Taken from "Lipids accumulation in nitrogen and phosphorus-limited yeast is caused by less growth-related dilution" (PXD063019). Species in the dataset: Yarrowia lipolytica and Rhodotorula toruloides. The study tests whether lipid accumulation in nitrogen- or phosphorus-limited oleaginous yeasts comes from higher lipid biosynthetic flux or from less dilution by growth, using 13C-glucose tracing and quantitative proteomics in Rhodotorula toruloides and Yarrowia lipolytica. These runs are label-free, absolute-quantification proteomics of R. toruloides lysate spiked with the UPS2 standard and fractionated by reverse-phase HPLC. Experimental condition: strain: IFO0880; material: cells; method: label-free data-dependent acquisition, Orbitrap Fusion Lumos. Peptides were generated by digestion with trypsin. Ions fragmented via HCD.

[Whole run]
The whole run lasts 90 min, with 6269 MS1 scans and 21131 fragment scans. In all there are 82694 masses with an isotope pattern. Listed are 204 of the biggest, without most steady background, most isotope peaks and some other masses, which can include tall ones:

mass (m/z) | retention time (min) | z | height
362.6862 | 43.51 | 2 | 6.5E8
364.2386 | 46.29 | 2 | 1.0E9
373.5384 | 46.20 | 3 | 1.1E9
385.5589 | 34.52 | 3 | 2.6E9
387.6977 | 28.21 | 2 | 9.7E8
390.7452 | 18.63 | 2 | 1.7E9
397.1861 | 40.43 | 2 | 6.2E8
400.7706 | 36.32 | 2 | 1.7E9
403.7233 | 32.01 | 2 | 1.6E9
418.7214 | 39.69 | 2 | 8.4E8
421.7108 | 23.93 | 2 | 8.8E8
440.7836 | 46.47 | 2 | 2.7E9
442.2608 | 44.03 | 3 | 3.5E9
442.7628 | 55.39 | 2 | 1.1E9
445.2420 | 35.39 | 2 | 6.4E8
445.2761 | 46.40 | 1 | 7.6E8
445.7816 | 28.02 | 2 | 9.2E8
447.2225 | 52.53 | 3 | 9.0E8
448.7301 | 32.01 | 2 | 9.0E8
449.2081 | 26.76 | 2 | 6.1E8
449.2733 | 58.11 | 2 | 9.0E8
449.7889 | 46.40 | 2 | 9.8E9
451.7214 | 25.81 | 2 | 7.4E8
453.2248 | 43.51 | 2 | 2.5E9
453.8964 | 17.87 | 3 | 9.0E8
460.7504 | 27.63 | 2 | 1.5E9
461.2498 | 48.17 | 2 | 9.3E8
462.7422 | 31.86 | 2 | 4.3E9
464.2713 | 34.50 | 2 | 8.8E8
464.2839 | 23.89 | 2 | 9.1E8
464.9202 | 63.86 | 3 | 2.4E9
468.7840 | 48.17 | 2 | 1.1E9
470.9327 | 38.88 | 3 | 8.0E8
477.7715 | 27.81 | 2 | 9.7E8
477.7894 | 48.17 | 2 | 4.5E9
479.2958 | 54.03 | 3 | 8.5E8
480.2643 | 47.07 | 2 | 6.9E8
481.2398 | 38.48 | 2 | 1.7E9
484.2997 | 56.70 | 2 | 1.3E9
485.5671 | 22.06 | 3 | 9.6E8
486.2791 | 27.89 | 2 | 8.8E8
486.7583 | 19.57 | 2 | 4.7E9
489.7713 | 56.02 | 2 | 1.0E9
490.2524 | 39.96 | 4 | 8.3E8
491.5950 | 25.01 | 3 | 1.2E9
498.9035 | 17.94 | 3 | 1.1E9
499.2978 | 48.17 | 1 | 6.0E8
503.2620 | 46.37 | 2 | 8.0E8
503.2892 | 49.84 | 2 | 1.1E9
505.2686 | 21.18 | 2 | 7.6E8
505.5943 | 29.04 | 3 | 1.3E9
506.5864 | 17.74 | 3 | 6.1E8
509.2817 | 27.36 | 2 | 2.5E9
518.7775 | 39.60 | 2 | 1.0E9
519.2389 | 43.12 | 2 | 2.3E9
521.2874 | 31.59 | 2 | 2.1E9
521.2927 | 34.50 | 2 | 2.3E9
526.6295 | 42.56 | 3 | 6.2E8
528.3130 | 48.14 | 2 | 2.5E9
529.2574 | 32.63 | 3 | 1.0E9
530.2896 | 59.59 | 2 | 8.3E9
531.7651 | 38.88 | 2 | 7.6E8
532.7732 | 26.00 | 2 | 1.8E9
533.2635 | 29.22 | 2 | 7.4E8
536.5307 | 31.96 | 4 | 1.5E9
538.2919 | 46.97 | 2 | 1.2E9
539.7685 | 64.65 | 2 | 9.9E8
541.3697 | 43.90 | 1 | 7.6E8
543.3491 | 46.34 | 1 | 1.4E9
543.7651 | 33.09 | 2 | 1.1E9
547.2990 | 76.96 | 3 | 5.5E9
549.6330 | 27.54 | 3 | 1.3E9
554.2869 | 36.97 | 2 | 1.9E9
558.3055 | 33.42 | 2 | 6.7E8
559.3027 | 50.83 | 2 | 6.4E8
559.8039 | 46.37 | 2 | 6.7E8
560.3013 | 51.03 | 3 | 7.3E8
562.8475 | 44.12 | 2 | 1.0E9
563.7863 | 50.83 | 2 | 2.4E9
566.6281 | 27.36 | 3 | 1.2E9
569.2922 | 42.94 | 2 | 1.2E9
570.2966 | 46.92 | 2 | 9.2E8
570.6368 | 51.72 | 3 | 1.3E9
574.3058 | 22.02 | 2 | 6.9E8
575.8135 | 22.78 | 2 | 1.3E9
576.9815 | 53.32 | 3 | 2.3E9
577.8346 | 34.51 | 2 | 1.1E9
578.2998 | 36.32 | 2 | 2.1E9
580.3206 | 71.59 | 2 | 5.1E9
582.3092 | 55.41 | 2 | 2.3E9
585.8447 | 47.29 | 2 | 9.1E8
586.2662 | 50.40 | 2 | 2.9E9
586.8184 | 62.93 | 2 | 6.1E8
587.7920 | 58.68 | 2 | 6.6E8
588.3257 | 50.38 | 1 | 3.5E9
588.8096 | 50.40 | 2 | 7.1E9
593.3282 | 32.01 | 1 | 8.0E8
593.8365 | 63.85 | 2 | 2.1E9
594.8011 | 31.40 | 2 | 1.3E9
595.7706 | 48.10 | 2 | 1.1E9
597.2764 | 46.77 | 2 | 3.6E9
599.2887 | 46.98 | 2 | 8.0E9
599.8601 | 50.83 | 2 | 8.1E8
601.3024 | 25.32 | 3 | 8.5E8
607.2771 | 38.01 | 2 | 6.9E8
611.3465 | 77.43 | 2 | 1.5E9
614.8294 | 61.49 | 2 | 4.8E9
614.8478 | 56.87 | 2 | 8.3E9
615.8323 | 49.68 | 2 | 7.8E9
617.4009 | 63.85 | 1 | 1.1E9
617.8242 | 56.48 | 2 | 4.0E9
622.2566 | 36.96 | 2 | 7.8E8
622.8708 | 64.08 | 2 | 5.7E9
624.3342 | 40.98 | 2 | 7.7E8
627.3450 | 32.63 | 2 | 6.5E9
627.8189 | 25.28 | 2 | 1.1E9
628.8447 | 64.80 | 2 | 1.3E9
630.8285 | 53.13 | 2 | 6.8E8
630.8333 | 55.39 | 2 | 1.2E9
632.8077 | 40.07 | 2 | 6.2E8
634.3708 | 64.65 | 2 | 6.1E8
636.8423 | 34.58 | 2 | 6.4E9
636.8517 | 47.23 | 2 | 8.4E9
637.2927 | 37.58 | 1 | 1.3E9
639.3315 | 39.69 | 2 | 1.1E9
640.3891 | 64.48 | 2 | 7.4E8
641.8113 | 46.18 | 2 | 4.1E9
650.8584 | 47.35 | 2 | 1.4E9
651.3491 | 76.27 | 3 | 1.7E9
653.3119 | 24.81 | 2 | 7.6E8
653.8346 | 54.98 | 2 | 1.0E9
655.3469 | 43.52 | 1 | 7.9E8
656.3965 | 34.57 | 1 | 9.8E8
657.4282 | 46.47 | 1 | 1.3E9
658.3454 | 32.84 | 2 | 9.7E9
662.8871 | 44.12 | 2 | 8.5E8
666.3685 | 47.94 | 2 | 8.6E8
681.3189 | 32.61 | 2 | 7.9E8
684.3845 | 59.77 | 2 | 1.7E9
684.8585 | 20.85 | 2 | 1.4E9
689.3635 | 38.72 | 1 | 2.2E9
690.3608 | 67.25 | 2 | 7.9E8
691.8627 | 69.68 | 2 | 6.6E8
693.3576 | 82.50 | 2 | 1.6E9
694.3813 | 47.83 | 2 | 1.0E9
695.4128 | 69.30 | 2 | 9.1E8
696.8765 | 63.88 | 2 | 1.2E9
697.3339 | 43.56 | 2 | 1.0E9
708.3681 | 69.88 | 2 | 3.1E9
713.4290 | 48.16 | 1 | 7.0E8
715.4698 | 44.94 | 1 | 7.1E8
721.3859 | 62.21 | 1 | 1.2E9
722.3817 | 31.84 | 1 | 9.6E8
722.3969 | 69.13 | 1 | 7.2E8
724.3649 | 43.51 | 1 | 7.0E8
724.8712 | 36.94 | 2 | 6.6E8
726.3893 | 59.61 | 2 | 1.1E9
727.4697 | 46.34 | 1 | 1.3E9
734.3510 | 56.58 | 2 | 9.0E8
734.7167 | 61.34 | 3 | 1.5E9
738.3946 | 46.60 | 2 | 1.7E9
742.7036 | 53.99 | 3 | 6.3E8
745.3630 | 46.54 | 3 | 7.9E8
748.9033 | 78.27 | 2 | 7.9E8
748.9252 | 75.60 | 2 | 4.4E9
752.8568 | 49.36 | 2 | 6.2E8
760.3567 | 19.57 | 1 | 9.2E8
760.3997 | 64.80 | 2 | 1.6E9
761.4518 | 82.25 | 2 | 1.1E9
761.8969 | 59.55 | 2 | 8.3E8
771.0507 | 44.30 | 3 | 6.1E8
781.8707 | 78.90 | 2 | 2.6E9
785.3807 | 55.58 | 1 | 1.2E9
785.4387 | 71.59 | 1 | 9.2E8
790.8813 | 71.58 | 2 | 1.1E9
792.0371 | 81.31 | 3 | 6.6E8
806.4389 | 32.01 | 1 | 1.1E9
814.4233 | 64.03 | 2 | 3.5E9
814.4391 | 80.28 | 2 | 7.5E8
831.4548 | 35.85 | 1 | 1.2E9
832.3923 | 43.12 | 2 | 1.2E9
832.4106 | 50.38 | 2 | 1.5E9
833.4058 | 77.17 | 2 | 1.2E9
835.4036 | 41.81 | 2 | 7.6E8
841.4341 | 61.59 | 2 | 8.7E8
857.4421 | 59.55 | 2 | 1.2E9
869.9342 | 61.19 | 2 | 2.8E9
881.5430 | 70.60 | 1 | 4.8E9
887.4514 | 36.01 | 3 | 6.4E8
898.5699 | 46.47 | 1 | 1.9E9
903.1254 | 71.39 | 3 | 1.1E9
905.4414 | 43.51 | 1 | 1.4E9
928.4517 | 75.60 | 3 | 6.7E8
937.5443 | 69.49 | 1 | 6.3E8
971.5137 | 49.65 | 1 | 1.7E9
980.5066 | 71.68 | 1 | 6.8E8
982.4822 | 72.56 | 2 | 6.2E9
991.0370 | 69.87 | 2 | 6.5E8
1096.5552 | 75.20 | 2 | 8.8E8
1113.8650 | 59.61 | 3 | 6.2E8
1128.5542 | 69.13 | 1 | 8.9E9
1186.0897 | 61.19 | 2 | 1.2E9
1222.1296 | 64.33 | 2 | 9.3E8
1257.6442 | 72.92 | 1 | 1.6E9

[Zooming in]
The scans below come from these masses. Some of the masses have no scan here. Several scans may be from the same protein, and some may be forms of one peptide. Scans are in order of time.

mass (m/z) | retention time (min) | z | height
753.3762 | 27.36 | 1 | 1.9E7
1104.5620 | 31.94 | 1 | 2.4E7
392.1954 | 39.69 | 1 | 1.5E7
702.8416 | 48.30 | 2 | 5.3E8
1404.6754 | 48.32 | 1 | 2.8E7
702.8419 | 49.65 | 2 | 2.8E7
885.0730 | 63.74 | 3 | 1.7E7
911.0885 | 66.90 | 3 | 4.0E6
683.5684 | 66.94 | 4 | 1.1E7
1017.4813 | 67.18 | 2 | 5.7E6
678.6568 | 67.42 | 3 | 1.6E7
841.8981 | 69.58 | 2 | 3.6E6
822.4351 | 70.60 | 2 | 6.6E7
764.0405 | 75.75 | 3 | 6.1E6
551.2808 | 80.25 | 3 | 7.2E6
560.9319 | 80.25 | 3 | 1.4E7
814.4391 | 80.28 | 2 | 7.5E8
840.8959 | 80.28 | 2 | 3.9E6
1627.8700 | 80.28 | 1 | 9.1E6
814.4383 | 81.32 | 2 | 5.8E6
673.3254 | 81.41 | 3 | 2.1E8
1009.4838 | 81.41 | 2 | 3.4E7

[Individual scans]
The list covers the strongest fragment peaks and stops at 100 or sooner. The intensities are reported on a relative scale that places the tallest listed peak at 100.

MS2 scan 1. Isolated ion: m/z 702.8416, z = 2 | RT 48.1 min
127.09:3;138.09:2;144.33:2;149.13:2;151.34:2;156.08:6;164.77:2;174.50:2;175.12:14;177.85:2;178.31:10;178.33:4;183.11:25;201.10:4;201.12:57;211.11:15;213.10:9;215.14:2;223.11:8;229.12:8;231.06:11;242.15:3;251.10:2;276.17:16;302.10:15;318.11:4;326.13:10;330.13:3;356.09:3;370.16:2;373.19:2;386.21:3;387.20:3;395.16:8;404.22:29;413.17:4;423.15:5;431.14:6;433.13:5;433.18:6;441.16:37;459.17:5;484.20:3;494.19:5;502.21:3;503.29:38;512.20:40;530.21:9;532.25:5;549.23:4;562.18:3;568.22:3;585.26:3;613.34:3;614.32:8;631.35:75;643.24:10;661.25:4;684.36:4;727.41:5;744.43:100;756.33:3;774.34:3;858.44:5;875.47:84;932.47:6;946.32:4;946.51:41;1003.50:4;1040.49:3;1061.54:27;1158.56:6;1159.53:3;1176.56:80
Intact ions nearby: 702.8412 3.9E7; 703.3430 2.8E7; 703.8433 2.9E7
Peak annotations:
175.12,y1
276.17,y2
404.22,y3
503.29,y4
631.35,y5
744.43,y6
875.47,y7
946.51,y8
1061.54,y9
1176.56,y10
229.12,b2
459.17,b4
530.21,b5
661.25,b6
774.34,b7
386.21,y3-H2O
613.34,y5-H2O
614.32,y5-NH3
727.41,y6-NH3
858.44,y7-NH3
1158.56,y10-H2O
1159.53,y10-NH3
211.11,b2-H2O
326.13,b3-H2O
441.16,b4-H2O
512.20,b5-H2O
643.24,b6-H2O
756.33,b7-H2O
201.12,a2
502.21,a5
231.06,DD internal
242.15,LQ internal
302.10,DDA internal
318.11,DAM internal
330.13,VDD internal
373.19,MLQ internal
Candidate sequences:
1. EVDDAMLQVQTR - confident, 99%

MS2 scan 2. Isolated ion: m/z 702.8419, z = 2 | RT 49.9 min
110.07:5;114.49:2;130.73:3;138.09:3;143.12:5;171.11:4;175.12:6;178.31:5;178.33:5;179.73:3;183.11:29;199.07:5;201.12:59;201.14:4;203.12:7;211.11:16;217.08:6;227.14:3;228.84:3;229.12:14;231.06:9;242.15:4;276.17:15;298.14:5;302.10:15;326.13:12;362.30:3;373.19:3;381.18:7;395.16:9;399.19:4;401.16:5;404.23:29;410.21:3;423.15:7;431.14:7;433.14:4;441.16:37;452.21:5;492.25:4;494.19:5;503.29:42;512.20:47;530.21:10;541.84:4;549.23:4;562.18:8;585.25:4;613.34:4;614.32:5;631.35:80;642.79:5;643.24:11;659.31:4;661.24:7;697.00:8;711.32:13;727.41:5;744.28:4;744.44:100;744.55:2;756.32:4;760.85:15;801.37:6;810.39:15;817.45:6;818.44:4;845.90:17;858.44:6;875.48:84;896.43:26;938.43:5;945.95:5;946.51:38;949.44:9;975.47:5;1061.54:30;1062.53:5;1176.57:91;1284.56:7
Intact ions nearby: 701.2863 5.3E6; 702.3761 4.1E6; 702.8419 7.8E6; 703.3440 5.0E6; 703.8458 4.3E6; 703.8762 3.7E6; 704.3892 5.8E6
Same precursor as scan 1, but 2 min later. Shared peaks include scan 1's y3, y4, y5, y6, y7, y8, y9 and y10.
Peak annotations:
175.12,y1
276.17,y2
404.23,y3
503.29,y4
631.35,y5
744.44,y6
875.48,y7
946.51,y8
1061.54,y9
1176.57,y10
229.12,b2
530.21,b5
613.34,y5-H2O
614.32,y5-NH3
727.41,y6-NH3
858.44,y7-NH3
211.11,b2-H2O
326.13,b3-H2O
441.16,b4-H2O
512.20,b5-H2O
643.24,b6-H2O
756.32,b7-H2O
201.12,a2
231.06,DD internal
242.15,LQ internal
302.10,DDA internal
373.19,MLQ internal
401.16,VDDA internal
433.14,DDAM internal
Candidate sequences:
1. EVDDAMLQVQTR - confident, 99%

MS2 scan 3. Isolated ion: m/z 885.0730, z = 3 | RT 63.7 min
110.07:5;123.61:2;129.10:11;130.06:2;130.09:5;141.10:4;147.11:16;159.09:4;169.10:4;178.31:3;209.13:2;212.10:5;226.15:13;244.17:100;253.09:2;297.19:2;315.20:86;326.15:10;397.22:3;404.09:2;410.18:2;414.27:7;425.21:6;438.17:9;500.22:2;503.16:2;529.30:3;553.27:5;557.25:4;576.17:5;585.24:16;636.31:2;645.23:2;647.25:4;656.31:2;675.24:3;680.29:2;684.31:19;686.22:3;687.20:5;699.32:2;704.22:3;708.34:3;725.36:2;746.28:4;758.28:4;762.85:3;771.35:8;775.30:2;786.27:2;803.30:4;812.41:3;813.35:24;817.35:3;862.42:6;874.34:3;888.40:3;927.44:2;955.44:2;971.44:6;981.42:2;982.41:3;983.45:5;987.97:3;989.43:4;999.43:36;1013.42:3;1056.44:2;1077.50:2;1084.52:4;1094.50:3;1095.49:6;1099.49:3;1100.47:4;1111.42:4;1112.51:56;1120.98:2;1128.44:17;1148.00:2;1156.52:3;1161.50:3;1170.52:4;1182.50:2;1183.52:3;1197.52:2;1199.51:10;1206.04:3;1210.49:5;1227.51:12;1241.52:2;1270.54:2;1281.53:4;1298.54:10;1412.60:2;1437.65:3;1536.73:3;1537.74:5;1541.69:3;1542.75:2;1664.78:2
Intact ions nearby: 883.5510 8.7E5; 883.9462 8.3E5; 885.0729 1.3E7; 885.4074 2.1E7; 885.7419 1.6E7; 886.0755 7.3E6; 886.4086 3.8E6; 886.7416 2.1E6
Peak annotations:
147.11,y1
244.17,y2
315.20,y3
414.27,y4
529.30,y5
680.29,y6
817.35,y7
888.40,y8
989.43,y9
1541.69,y14
771.35,y14++
438.17,b4
585.24,b5
684.31,b6
813.35,b7
999.43,b8
500.22,b8++
1112.51,b9
1437.65,b12
1536.73,b13
1664.78,b14
129.10,y1-H2O
130.09,y1-NH3
226.15,y2-H2O
297.19,y3-H2O
1099.49,y10-H2O
1100.47,y10-NH3
762.85,y14-NH3++
981.42,b8-H2O
982.41,b8-NH3
1094.50,b9-H2O
1095.49,b9-NH3
1161.50,b20-NH3++
410.18,a4
557.25,a5
656.31,a6
971.44,a8
1084.52,a9
141.10,AP-CO internal
169.10,AP internal
212.10,PN internal
253.09,DH internal
326.15,PNN internal
404.09,HC(triox)D internal
425.21,PNNV internal
503.16,HC(triox)DV internal
553.27,PNNVQ internal
110.07,imm H
159.09,imm W
Candidate sequences:
1. NADHFVEWIPNNVQTAHC(triox)DVAPK - fairly confident, 90%

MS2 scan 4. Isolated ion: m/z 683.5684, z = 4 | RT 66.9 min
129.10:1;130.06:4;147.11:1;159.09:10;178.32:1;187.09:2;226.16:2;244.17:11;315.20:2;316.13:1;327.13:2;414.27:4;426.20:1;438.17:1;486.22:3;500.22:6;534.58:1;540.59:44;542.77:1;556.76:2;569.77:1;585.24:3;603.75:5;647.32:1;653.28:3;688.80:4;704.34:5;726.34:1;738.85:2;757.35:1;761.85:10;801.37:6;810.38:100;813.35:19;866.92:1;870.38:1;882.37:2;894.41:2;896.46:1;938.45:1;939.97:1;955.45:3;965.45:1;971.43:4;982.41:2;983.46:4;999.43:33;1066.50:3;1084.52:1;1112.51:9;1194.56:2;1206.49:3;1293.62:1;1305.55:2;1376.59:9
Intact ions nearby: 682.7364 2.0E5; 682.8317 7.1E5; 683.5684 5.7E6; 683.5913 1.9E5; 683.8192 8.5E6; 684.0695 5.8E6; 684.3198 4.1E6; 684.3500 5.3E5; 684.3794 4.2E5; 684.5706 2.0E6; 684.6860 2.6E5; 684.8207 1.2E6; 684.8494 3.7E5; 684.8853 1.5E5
Against scan 3, this peptide measures about 78.05 Da heavier. Shared peaks include scan 3's b7, b8, b8++, b9, y1, y2, y3 and y4. Shifted by that mass, divided by the ion's charge: that scan's y14++ to 810.38.
Peak annotations:
147.11,y1
244.17,y2
315.20,y3
414.27,y4
757.35,y6
894.41,y7
965.45,y8
1066.50,y9
1194.56,y10
1293.62,y11
647.32,y11++
704.34,y12++
761.85,y13++
810.38,y14++
540.59,y14+++
866.92,y15++
438.17,b4
585.24,b5
813.35,b7
999.43,b8
500.22,b8++
1112.51,b9
556.76,b9++
129.10,y1-H2O
226.16,y2-H2O
801.37,y14-H2O++
982.41,b8-NH3
971.43,a8
1084.52,a9
316.13,EW internal
327.13,PN(deam)N internal
426.20,PN(deam)NV internal
159.09,imm W
Candidate sequences:
1. NADHFVEWIPN(deam)NVQTAHC(nem)DVAPK - fairly confident, 85%
2. NADHFVEWIPNN(deam)VQTAHC(nem)DVAPK - doubtful, 15%

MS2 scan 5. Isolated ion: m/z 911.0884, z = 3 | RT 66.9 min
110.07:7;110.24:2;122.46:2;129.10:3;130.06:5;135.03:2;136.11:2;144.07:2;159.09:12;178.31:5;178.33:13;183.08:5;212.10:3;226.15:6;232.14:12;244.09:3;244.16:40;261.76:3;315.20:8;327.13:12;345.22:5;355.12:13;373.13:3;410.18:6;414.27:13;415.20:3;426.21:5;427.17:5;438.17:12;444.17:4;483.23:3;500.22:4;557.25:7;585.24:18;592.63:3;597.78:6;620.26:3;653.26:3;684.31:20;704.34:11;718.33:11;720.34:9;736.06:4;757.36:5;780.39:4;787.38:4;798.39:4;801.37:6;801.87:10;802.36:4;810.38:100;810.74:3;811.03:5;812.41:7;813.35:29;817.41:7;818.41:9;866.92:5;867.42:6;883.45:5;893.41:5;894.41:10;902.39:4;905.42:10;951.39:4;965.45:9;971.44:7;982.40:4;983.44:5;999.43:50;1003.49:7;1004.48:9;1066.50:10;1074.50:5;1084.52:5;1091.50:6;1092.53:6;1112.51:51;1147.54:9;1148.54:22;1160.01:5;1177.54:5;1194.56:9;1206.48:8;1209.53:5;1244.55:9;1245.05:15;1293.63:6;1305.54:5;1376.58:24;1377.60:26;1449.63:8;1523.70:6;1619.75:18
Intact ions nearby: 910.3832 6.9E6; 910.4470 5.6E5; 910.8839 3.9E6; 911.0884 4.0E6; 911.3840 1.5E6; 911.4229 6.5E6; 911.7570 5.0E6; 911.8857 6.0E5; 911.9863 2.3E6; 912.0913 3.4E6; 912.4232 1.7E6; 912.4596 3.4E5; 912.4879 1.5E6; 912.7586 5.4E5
The same neutral mass as scan 4, at another charge and at about the same time. Shared peaks include scan 4's y7, y8, y9, y10, y11, y12++, y14++ and y15++.
Peak annotations:
244.16,y2
315.20,y3
414.27,y4
757.36,y6
894.41,y7
965.45,y8
483.23,y8++
1066.50,y9
1194.56,y10
597.78,y10++
1293.63,y11
704.34,y12++
1619.75,y14
810.38,y14++
866.92,y15++
1147.54,y19++
438.17,b4
585.24,b5
684.31,b6
813.35,b7
999.43,b8
500.22,b8++
1112.51,b9
1244.55,b21++
129.10,y1-H2O
226.15,y2-H2O
1177.54,y10-NH3
801.37,y14-H2O++
801.87,y14-NH3++
982.40,b8-NH3
410.18,a4
557.25,a5
971.44,a8
1084.52,a9
905.42,prec-NH3+++
327.13,PN(deam)N internal
415.20,VEW internal
110.07,imm H
159.09,imm W
867.42,y15++ isotope
1245.05,b21++ isotope
Candidate sequences:
1. NADHFVEWIPN(deam)NVQTAHC(nem)DVAPK - leaning, 75%
2. NADHFVEWIPNN(deam)VQTAHC(nem)DVAPK - doubtful, 25%

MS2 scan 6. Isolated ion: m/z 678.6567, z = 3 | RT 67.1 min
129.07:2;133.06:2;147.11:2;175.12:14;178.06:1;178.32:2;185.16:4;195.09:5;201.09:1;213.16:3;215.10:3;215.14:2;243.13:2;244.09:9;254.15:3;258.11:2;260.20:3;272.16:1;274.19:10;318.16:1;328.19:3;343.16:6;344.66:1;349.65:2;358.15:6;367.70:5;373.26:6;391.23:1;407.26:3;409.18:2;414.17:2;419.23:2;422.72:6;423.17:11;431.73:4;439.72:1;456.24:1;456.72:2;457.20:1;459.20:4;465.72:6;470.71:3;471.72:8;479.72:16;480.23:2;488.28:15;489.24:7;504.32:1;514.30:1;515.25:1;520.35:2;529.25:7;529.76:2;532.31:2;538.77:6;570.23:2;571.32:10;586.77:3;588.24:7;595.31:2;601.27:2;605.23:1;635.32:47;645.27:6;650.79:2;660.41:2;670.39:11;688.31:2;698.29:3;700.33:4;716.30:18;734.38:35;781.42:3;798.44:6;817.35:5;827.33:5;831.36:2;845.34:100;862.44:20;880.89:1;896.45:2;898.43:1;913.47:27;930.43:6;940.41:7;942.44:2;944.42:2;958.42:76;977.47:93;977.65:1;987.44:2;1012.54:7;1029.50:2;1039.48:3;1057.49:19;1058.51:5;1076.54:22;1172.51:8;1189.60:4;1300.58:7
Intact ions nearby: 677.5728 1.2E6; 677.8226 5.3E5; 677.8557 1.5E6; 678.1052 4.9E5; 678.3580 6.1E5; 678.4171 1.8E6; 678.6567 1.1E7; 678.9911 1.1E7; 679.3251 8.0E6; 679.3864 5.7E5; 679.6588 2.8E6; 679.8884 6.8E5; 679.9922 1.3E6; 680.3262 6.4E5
Peak annotations:
175.12,y1
274.19,y2
373.26,y3
488.28,y4
635.32,y5
318.16,y5++
734.38,y6
367.70,y6++
862.44,y7
431.73,y7++
977.47,y8
489.24,y8++
1076.54,y9
538.77,y9++
595.31,y10++
195.09,b2
358.15,b3
459.20,b4
588.24,b5
645.27,b6
716.30,b7
845.34,b8
423.17,b8++
958.42,b9
479.72,b9++
1057.49,b10
529.25,b10++
1172.51,b11
586.77,b11++
1300.58,b12
650.79,b12++
700.33,b13++
831.36,b15++
880.89,b16++
930.43,b17++
571.32,y5-CH4SO
670.39,y6-CH4SO
798.44,y7-CH4SO
422.72,y7-H2O++
913.47,y8-CH4SO
1012.54,y9-CH4SO
529.76,y9-H2O++
570.23,b5-H2O
698.29,b7-H2O
349.65,b7-H2O++
827.33,b8-H2O
414.17,b8-H2O++
940.41,b9-H2O
470.71,b9-H2O++
1039.48,b10-H2O
688.31,a7
817.35,a8
1029.50,a10
129.07,GA internal
185.16,LV-CO internal
201.09,AE internal
213.16,LV internal
215.10,VD internal
215.14,EL-CO internal
243.13,EL internal
244.09,DQ internal
258.11,EGA internal
328.19,LVD internal
343.16,VDQ internal
456.24,LVDQ internal
Candidate sequences:
1. GHYTEGAELVDQVM(ox)DVVR - confident, 99%

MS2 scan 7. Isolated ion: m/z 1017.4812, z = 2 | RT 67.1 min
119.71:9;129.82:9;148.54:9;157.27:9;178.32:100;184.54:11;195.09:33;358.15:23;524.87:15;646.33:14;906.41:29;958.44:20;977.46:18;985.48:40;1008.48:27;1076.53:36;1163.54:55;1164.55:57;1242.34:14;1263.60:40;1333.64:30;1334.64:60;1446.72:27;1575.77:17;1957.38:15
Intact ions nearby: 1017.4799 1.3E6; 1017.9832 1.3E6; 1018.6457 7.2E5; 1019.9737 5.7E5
Same neutral mass as scan 6, at another charge and at about the same time. Shared peaks include scan 6's b2, b3, b9, y8 and y9.
Peak annotations:
977.46,y8
1076.53,y9
1446.72,y13
1575.77,y14
195.09,b2
358.15,b3
958.44,b9
985.48,prec-CH4SO++
1008.48,prec-H2O++
Candidate sequences:
1. GHYTEGAELVDQVM(ox)DVVR - fairly confident, 90%

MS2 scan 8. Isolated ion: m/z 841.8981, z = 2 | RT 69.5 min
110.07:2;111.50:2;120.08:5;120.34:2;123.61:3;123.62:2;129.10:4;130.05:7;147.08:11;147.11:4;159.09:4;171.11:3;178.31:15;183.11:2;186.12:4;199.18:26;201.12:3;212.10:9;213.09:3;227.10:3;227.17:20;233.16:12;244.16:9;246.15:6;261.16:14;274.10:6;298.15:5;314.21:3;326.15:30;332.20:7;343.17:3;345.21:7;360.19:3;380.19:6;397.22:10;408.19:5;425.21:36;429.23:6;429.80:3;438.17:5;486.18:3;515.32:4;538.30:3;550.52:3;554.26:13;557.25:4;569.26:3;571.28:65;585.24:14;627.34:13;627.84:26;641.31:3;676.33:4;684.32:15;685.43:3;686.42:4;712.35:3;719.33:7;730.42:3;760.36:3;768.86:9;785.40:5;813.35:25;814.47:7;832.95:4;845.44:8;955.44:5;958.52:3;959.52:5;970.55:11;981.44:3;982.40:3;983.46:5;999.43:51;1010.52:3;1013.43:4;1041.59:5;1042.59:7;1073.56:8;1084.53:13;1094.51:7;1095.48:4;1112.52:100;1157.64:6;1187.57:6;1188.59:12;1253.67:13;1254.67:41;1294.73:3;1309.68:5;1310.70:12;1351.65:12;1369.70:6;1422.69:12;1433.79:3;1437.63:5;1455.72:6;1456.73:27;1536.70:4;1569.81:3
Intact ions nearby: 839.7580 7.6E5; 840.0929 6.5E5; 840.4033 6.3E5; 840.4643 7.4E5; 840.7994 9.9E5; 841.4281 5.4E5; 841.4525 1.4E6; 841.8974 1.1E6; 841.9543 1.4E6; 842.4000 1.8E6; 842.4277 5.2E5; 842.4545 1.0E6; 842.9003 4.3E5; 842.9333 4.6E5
Compared with scan 3, this peptide measures about 970.42 Da lighter. Recurring here: that scan's b4, b5, b6, b7, b8, b9 and b13. Moved by the same mass: that scan's y14 to 571.28 (y5 here).
Peak annotations:
147.08,y1
246.15,y2
360.19,y3
571.28,y5
438.17,b4
585.24,b5
684.32,b6
813.35,b7
999.43,b8
1112.52,b9
719.33,b12++
1536.70,b13
768.86,b13++
130.05,y1-NH3
554.26,y5-NH3
982.40,b8-NH3
1094.51,b9-H2O
1095.48,b9-NH3
557.25,a5
326.15,PNN internal
425.21,PNNV internal
110.07,imm H
120.08,imm F
159.09,imm W
Candidate sequences:
1. NADHFVEWIPNNVQ - confident, 99%

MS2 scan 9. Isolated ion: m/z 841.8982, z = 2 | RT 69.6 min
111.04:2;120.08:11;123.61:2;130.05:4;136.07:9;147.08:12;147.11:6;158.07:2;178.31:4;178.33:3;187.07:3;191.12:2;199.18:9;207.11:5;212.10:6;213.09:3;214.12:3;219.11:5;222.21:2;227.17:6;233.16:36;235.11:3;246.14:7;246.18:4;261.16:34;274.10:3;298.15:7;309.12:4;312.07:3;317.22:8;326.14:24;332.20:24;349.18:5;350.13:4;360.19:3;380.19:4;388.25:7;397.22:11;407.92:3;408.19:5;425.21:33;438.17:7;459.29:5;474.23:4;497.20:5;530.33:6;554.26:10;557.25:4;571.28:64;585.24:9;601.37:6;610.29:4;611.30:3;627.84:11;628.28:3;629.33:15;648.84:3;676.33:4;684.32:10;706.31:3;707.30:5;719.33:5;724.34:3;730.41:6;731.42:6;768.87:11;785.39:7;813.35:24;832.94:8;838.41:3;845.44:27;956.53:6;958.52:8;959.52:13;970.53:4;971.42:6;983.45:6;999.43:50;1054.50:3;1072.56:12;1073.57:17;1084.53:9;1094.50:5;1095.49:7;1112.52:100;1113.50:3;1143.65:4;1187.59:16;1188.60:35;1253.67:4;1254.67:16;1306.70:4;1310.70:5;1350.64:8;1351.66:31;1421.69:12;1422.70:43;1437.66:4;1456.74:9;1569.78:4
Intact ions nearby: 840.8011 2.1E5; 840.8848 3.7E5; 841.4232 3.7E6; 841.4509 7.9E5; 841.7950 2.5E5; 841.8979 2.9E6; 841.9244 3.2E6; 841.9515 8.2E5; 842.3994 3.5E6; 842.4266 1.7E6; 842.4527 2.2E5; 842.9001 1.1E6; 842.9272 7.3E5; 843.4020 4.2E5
Same precursor as scan 8 and at about the same time. The peaks in common include scan 8's b8, b9, b12++, b13++, y1, y2, y3 and y5.
Peak annotations:
147.08,y1
246.14,y2
360.19,y3
474.23,y4
571.28,y5
438.17,b4
585.24,b5
684.32,b6
813.35,b7
999.43,b8
1112.52,b9
1437.66,b12
719.33,b12++
768.87,b13++
130.05,y1-NH3
554.26,y5-NH3
1094.50,b9-H2O
1095.49,b9-NH3
557.25,a5
1084.53,a9
326.14,PNN internal
425.21,PNNV internal
120.08,imm F
Candidate sequences:
1. NADHFVEWIPNNVQ - confident, 99%

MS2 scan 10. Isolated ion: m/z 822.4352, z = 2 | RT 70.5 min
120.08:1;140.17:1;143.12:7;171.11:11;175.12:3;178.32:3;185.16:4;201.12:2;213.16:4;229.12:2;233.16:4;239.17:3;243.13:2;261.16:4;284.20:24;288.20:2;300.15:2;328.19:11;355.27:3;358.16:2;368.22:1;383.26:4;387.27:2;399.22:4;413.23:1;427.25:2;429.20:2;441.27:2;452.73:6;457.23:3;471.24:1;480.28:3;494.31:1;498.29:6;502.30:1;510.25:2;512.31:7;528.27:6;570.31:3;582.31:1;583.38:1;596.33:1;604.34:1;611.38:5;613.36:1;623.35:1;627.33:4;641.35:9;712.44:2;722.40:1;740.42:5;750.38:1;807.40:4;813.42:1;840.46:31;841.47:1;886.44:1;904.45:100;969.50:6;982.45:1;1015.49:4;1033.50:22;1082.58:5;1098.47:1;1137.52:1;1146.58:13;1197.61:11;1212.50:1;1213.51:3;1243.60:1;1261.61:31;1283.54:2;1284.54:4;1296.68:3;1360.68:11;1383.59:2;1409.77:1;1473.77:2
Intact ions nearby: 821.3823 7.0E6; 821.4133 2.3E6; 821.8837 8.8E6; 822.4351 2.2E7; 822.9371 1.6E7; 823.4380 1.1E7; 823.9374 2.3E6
Peak annotations:
175.12,y1
288.20,y2
387.27,y3
502.30,y4
750.38,y6
807.40,y7
904.45,y8
452.73,y8++
1033.50,y9
1146.58,y10
1261.61,y11
1360.68,y12
1473.77,y13
171.11,b2
284.20,b3
383.26,b4
498.29,b5
611.38,b6
740.42,b7
840.46,y8-CH4SO
886.44,y8-H2O
969.50,y9-CH4SO
1015.49,y9-H2O
1082.58,y10-CH4SO
1197.61,y11-CH4SO
1243.60,y11-H2O
1296.68,y12-CH4SO
1409.77,y13-CH4SO
480.28,b5-H2O
722.40,b7-H2O
143.12,a2
355.27,a4
583.38,a6
813.42,prec-H2O++
185.16,VL-CO internal
201.12,DL-CO internal
213.16,VL internal
229.12,DL internal
243.13,LE internal
328.19,LVD internal
358.16,DLE internal
427.25,VLVD internal
441.27,LVDL internal
457.23,VDLE internal
Candidate sequences:
1. AVLVDLEPGTM(ox)DVIR - confident, 99%

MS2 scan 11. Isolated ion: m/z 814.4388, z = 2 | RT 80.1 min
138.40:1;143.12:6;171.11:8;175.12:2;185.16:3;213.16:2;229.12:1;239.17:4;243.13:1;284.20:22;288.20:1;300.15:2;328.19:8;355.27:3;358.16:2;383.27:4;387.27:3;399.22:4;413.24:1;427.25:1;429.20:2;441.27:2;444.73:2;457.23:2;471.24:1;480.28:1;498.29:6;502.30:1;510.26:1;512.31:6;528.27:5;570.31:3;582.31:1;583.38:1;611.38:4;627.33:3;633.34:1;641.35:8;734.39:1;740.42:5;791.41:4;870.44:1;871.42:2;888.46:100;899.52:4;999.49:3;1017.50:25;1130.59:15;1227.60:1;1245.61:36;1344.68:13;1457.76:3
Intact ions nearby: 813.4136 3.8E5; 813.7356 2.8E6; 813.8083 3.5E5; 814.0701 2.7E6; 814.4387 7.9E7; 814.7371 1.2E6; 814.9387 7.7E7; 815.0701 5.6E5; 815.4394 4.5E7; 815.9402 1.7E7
Against scan 10, this peptide measures about 15.99 Da lighter. Shared peaks include that scan's b4, b5, b6, b7, y1, y2, y3 and y4. Moved by the same mass, divided by the ion's charge: that scan's y6 to 734.39, y7 to 791.41, y8 to 888.46, y8++ to 444.73, y9 to 1017.50.
Peak annotations:
175.12,y1
288.20,y2
387.27,y3
502.30,y4
633.34,y5
734.39,y6
791.41,y7
888.46,y8
444.73,y8++
1017.50,y9
1130.59,y10
1245.61,y11
1344.68,y12
1457.76,y13
171.11,b2
284.20,b3
383.27,b4
498.29,b5
611.38,b6
740.42,b7
870.44,y8-H2O
999.49,y9-H2O
1227.60,y11-H2O
480.28,b5-H2O
143.12,a2
355.27,a4
583.38,a6
185.16,VL-CO internal
213.16,VL internal
229.12,DL internal
243.13,LE internal
328.19,LVD internal
358.16,DLE internal
427.25,VLVD internal
441.27,LVDL internal
457.23,VDLE internal
Candidate sequences:
1. AVLVDLEPGTMDVIR - confident, 99%

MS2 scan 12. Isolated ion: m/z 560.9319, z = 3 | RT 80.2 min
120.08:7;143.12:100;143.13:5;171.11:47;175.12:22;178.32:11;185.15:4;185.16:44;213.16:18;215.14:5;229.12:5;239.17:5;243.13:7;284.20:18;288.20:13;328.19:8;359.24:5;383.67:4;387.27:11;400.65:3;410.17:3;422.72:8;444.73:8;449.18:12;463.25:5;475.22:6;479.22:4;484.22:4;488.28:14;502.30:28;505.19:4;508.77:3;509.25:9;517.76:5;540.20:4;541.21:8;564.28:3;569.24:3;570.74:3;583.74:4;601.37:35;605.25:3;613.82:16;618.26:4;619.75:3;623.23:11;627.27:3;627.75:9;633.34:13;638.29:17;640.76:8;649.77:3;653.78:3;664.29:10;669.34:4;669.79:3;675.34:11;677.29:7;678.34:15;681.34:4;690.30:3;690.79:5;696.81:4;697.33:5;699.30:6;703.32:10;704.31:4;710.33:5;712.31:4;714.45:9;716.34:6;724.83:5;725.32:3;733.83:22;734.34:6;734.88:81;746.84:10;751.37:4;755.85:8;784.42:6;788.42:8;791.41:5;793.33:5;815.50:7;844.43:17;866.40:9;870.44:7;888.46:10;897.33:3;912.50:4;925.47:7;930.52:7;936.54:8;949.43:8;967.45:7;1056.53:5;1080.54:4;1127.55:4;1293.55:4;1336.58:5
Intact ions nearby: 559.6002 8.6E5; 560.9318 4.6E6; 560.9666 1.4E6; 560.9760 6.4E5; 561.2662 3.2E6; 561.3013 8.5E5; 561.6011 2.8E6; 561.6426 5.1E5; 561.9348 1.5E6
Against scan 11, the neutral mass is about 52.91 Da heavier. The peaks in common include that scan's y1, y2, y3, y4, y5, y7, y8 and y8++. Moved by the same mass: that scan's b6 to 664.29, b7 to 793.33.
Peak annotations:
175.12,y1
288.20,y2
387.27,y3
502.30,y4
633.34,y5
791.41,y7
888.46,y8
444.73,y8++
509.25,y9++
649.77,y11++
699.30,y12++
755.85,y13++
171.11,b2
284.20,b3
664.29,b6
793.33,b7
870.44,y8-H2O
640.76,y11-H2O++
690.30,y12-H2O++
690.79,y12-NH3++
746.84,y13-H2O++
143.12,a2
328.19,DVI internal
Candidate sequences:
1. AVLVDLEPGTMDVIR, carrying an iron(III) ion in place of three protons (+52.911 Da) at an undetermined site - fairly confident, 90%

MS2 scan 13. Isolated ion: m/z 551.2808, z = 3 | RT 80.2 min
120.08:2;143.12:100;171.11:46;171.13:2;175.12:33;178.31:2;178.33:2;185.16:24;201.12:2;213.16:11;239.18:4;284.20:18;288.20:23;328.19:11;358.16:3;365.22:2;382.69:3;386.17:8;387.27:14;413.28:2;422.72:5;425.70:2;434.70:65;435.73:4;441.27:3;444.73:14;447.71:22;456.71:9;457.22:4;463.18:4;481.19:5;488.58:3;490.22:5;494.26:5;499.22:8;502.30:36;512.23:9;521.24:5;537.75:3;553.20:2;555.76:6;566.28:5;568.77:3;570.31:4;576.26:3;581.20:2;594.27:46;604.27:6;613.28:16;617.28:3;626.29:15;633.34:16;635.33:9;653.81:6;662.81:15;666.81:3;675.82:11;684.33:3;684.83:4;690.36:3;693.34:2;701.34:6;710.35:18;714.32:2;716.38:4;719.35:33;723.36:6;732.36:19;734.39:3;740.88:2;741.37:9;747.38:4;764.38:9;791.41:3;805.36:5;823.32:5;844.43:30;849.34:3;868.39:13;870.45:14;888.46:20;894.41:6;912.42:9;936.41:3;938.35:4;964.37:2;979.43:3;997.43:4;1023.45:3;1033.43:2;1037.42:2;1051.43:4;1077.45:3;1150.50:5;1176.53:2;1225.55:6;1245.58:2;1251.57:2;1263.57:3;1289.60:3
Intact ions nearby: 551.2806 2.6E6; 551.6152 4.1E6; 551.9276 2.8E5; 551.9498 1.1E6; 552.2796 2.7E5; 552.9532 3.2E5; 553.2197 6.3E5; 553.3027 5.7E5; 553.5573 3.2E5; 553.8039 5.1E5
Compared with scan 11, the neutral mass is about 23.96 Da heavier. The peaks in common include that scan's y2, y3, y4, y5, y6, y7, y8 and y8++. Moved by the same mass: that scan's b7 to 764.38.
Peak annotations:
175.12,y1
288.20,y2
387.27,y3
502.30,y4
633.34,y5
734.39,y6
791.41,y7
888.46,y8
444.73,y8++
521.24,y9++
684.83,y12++
741.37,y13++
171.11,b2
284.20,b3
764.38,b7
716.38,y6-H2O
870.45,y8-H2O
435.73,y8-H2O++
1023.45,y9-H2O
512.23,y9-H2O++
568.77,y10-H2O++
1251.57,y11-H2O
626.29,y11-H2O++
675.82,y12-H2O++
732.36,y13-H2O++
143.12,a2
185.16,VL-CO internal
213.16,VL internal
328.19,LVD internal
441.27,LVDL internal
481.19,VDLE(al) internal
Candidate sequences:
1. AVLVDLEPGTMDVIR with an aluminium ion in place of three protons (+23.958 Da); the site is not settled - fairly confident, 90%

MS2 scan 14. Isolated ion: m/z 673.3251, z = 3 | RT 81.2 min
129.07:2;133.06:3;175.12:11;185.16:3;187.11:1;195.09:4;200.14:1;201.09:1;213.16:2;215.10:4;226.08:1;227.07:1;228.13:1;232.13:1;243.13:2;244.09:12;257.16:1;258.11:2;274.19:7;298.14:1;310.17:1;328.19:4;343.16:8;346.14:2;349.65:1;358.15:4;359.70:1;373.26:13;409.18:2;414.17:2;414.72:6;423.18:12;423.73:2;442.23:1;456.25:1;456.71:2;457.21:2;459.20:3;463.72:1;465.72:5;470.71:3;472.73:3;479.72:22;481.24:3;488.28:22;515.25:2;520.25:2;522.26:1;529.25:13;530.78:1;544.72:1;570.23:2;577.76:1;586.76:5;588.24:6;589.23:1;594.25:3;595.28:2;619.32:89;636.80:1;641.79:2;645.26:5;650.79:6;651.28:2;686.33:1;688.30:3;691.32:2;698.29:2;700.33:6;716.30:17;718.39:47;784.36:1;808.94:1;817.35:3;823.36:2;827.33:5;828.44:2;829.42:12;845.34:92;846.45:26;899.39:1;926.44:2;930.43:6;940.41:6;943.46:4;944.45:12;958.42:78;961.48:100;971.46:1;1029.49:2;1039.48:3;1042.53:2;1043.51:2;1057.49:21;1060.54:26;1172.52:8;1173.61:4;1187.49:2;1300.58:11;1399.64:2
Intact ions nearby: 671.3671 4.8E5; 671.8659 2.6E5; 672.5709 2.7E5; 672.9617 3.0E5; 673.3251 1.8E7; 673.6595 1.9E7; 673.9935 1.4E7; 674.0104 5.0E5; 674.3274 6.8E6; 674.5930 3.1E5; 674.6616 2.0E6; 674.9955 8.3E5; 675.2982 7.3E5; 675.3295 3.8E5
Relative to scan 7, this peptide measures about 15.99 Da lighter. The peaks in common include scan 7's b2, b3 and b9. Shifted by that mass: scan 7's y8 to 961.48, y9 to 1060.54.
Peak annotations:
175.12,y1
274.19,y2
373.26,y3
488.28,y4
619.32,y5
310.17,y5++
718.39,y6
359.70,y6++
846.45,y7
423.73,y7++
961.48,y8
481.24,y8++
1060.54,y9
530.78,y9++
195.09,b2
358.15,b3
459.20,b4
588.24,b5
645.26,b6
716.30,b7
845.34,b8
423.18,b8++
958.42,b9
479.72,b9++
1057.49,b10
529.25,b10++
1172.52,b11
586.76,b11++
1300.58,b12
650.79,b12++
1399.64,b13
700.33,b13++
823.36,b15++
257.16,y2-NH3
828.44,y7-H2O
829.42,y7-NH3
414.72,y7-H2O++
943.46,y8-H2O
944.45,y8-NH3
472.73,y8-NH3++
1042.53,y9-H2O
1043.51,y9-NH3
522.26,y9-NH3++
570.23,b5-H2O
698.29,b7-H2O
349.65,b7-H2O++
827.33,b8-H2O
414.17,b8-H2O++
940.41,b9-H2O
470.71,b9-H2O++
1039.48,b10-H2O
520.25,b10-H2O++
577.76,b11-H2O++
641.79,b12-H2O++
691.32,b13-H2O++
688.30,a7
817.35,a8
930.43,a9
129.07,GA internal
185.16,LV-CO internal
187.11,VD-CO internal
200.14,QV-CO internal
201.09,AE internal
213.16,LV internal
215.10,VD internal
228.13,QV internal
243.13,EL internal
244.09,DQ internal
258.11,EGA internal
328.19,LVD internal
343.16,VDQ internal
346.14,VMD internal
442.23,VDQV internal
456.25,LVDQ internal
Candidate sequences:
1. GHYTEGAELVDQVMDVVR - confident, 99%

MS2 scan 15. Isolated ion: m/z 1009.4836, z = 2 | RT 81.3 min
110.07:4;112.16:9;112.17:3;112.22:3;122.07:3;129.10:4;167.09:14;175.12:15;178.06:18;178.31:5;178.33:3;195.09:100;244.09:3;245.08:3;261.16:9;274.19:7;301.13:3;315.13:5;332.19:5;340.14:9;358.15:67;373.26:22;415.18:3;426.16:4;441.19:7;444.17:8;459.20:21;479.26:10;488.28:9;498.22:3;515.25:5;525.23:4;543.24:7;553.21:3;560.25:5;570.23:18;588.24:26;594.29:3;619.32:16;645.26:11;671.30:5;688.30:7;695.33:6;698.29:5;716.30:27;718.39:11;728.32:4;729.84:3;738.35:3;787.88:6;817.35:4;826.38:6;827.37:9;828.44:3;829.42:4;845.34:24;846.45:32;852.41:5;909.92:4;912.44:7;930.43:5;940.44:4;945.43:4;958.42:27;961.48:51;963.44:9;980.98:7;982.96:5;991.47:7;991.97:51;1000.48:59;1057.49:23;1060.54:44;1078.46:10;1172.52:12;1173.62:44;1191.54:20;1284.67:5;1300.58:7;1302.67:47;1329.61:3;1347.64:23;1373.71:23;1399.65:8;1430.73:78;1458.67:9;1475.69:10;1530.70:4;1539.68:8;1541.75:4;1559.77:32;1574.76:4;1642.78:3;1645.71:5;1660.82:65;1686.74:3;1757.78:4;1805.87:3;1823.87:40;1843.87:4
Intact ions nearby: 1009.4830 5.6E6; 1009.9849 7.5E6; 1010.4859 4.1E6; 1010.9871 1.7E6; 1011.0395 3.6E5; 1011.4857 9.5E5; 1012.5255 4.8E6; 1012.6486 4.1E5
The same neutral mass as scan 14, at another charge and at about the same time. Recurring here: that scan's y2, y3, y4, y5, y6, y7, y8 and y9.
Peak annotations:
175.12,y1
274.19,y2
373.26,y3
488.28,y4
619.32,y5
718.39,y6
846.45,y7
961.48,y8
1060.54,y9
1173.62,y10
1302.67,y11
1373.71,y12
1430.73,y13
1559.77,y14
1660.82,y15
1823.87,y16
912.44,y16++
980.98,y17++
195.09,b2
358.15,b3
459.20,b4
588.24,b5
645.26,b6
716.30,b7
845.34,b8
958.42,b9
1057.49,b10
1172.52,b11
1300.58,b12
1399.65,b13
1530.70,b14
1645.71,b15
828.44,y7-H2O
829.42,y7-NH3
1284.67,y11-H2O
1541.75,y14-H2O
1805.87,y16-H2O
340.14,b3-H2O
441.19,b4-H2O
570.23,b5-H2O
698.29,b7-H2O
167.09,a2
560.25,a5
688.30,a7
817.35,a8
930.43,a9
1000.48,prec-H2O++
244.09,DQ internal
301.13,HY internal
110.07,imm H
Candidate sequences:
1. GHYTEGAELVDQVMDVVR - confident, 99%

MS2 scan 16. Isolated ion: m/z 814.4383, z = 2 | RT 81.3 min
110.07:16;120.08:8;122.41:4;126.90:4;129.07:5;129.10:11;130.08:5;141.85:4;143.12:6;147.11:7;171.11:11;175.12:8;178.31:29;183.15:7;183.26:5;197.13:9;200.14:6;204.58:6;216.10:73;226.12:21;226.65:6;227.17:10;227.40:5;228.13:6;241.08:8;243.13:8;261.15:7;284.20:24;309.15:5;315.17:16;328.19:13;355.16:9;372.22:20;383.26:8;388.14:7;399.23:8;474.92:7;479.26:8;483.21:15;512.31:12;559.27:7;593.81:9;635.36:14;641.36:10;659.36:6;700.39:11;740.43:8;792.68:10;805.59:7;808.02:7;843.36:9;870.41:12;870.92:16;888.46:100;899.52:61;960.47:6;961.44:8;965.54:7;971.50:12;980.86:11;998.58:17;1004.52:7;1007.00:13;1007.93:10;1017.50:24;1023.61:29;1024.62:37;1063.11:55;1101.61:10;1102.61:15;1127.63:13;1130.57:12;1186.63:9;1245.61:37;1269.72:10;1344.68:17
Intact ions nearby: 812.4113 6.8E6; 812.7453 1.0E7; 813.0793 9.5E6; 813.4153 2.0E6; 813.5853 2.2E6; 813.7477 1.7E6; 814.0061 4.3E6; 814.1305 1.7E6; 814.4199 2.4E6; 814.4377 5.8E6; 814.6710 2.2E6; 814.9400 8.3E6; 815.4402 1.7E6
The same precursor as scan 11. Recurring here: scan 11's b3, b4, y1, y8, y9, y10, y11 and y12.
Peak annotations:
175.12,y1
888.46,y8
1017.50,y9
1130.57,y10
1245.61,y11
1344.68,y12
171.11,b2
284.20,b3
383.26,b4
143.12,a2
328.19,LVD internal
Candidate sequences:
1. AVLVDLEPGTMDVIR - confident, 99%

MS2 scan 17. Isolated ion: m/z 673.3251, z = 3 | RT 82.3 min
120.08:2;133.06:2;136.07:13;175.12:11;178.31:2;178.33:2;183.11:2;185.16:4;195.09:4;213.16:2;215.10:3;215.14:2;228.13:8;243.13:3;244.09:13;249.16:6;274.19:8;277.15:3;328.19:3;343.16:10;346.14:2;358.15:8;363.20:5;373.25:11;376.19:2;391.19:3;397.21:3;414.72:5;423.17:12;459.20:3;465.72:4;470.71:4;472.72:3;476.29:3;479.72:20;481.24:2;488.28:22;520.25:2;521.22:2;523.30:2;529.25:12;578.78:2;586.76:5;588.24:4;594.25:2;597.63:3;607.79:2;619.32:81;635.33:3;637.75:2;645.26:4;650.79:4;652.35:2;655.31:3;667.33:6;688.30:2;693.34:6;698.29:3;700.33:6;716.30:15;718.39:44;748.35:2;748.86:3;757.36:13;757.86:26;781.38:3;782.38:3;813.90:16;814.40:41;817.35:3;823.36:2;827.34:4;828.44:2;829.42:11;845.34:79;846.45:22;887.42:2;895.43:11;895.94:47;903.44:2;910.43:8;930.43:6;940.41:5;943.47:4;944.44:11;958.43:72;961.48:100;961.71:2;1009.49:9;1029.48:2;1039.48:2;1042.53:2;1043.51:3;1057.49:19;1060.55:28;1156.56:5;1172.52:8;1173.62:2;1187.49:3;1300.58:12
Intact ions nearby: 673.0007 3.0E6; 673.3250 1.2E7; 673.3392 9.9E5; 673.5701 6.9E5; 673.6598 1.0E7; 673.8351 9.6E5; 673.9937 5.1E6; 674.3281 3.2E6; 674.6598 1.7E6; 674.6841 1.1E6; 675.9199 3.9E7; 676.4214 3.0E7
The same precursor as scan 14. The peaks in common include scan 14's y3, y4, y5, y6, y7, y8, y8++ and y9.
Peak annotations:
175.12,y1
274.19,y2
373.25,y3
488.28,y4
619.32,y5
718.39,y6
846.45,y7
961.48,y8
481.24,y8++
1060.55,y9
1173.62,y10
195.09,b2
358.15,b3
459.20,b4
588.24,b5
645.26,b6
716.30,b7
845.34,b8
423.17,b8++
958.43,b9
479.72,b9++
1057.49,b10
529.25,b10++
1172.52,b11
586.76,b11++
1300.58,b12
650.79,b12++
700.33,b13++
823.36,b15++
828.44,y7-H2O
829.42,y7-NH3
414.72,y7-H2O++
943.47,y8-H2O
944.44,y8-NH3
472.72,y8-NH3++
1042.53,y9-H2O
1043.51,y9-NH3
903.44,y16-H2O++
698.29,b7-H2O
827.34,b8-H2O
940.41,b9-H2O
470.71,b9-H2O++
1039.48,b10-H2O
520.25,b10-H2O++
688.30,a7
817.35,a8
930.43,a9
185.16,LV-CO internal
213.16,LV internal
215.10,VD internal
215.14,EL-CO internal
228.13,QV internal
243.13,EL internal
244.09,DQ internal
328.19,LVD internal
343.16,VDQ internal
136.07,imm Y
Candidate sequences:
1. GHYTEGAELVDQVMDVVR - confident, 99%

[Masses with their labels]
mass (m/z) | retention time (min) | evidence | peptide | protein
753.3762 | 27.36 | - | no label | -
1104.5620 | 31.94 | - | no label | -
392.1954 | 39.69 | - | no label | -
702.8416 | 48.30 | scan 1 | EVDDAMLQVQTR | a variant or close relative of Tubulin beta chain (A0A061BKD4)
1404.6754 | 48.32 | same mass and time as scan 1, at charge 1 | EVDDAMLQVQTR | a variant or close relative of Tubulin beta chain (A0A061BKD4)
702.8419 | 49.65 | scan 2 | EVDDAMLQVQTR | a variant or close relative of Tubulin beta chain (A0A061BKD4)
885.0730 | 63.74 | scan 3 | NADHFVEWIPNNVQTAHC(triox)DVAPK | Tubulin beta chain (A0A061BKD4)
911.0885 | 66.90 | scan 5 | NADHFVEWIPN(deam)NVQTAHC(nem)DVAPK (site uncertain) | Tubulin beta chain (A0A061BKD4)
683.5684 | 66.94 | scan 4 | NADHFVEWIPN(deam)NVQTAHC(nem)DVAPK (site uncertain) | Tubulin beta chain (A0A061BKD4)
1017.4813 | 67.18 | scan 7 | GHYTEGAELVDQVM(ox)DVVR | Tubulin beta chain (A0A061BKD4)
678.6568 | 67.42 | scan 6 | GHYTEGAELVDQVM(ox)DVVR | Tubulin beta chain (A0A061BKD4)
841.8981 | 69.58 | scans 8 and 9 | NADHFVEWIPNNVQ | Tubulin beta chain (A0A061BKD4)
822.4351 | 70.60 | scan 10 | AVLVDLEPGTM(ox)DVIR | a variant or close relative of Tubulin beta chain (A0A061BKD4)
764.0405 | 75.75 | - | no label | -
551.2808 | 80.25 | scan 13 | AVLVDLEPGTMDVIR and an aluminium ion in place of three protons (+23.958 Da), position not fixed by the fragments | a variant or close relative of Tubulin beta chain (A0A061BKD4)
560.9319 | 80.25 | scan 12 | AVLVDLEPGTMDVIR + an iron(III) ion in place of three protons (+52.911 Da) (site open) | a variant or close relative of Tubulin beta chain (A0A061BKD4)
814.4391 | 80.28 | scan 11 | AVLVDLEPGTMDVIR | a variant or close relative of Tubulin beta chain (A0A061BKD4)
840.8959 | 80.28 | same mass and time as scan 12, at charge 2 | AVLVDLEPGTMDVIR with an iron(III) ion in place of three protons (+52.911 Da); the site is not settled | a variant or close relative of Tubulin beta chain (A0A061BKD4)
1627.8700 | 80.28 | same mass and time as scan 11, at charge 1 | AVLVDLEPGTMDVIR | a variant or close relative of Tubulin beta chain (A0A061BKD4)
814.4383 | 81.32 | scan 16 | AVLVDLEPGTMDVIR | a variant or close relative of Tubulin beta chain (A0A061BKD4)
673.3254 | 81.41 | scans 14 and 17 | GHYTEGAELVDQVMDVVR | Tubulin beta chain (A0A061BKD4)
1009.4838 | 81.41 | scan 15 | GHYTEGAELVDQVMDVVR | Tubulin beta chain (A0A061BKD4)

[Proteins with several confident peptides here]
- Scans 1, 2, 3, 4, 5, 6, 7, 8, 9, 10, 11, 12, 13, 14, 15, 16 and 17: 5 peptides of Tubulin beta chain (RHTO0S_14e04038g, A0A061BKD4) or of its close relatives.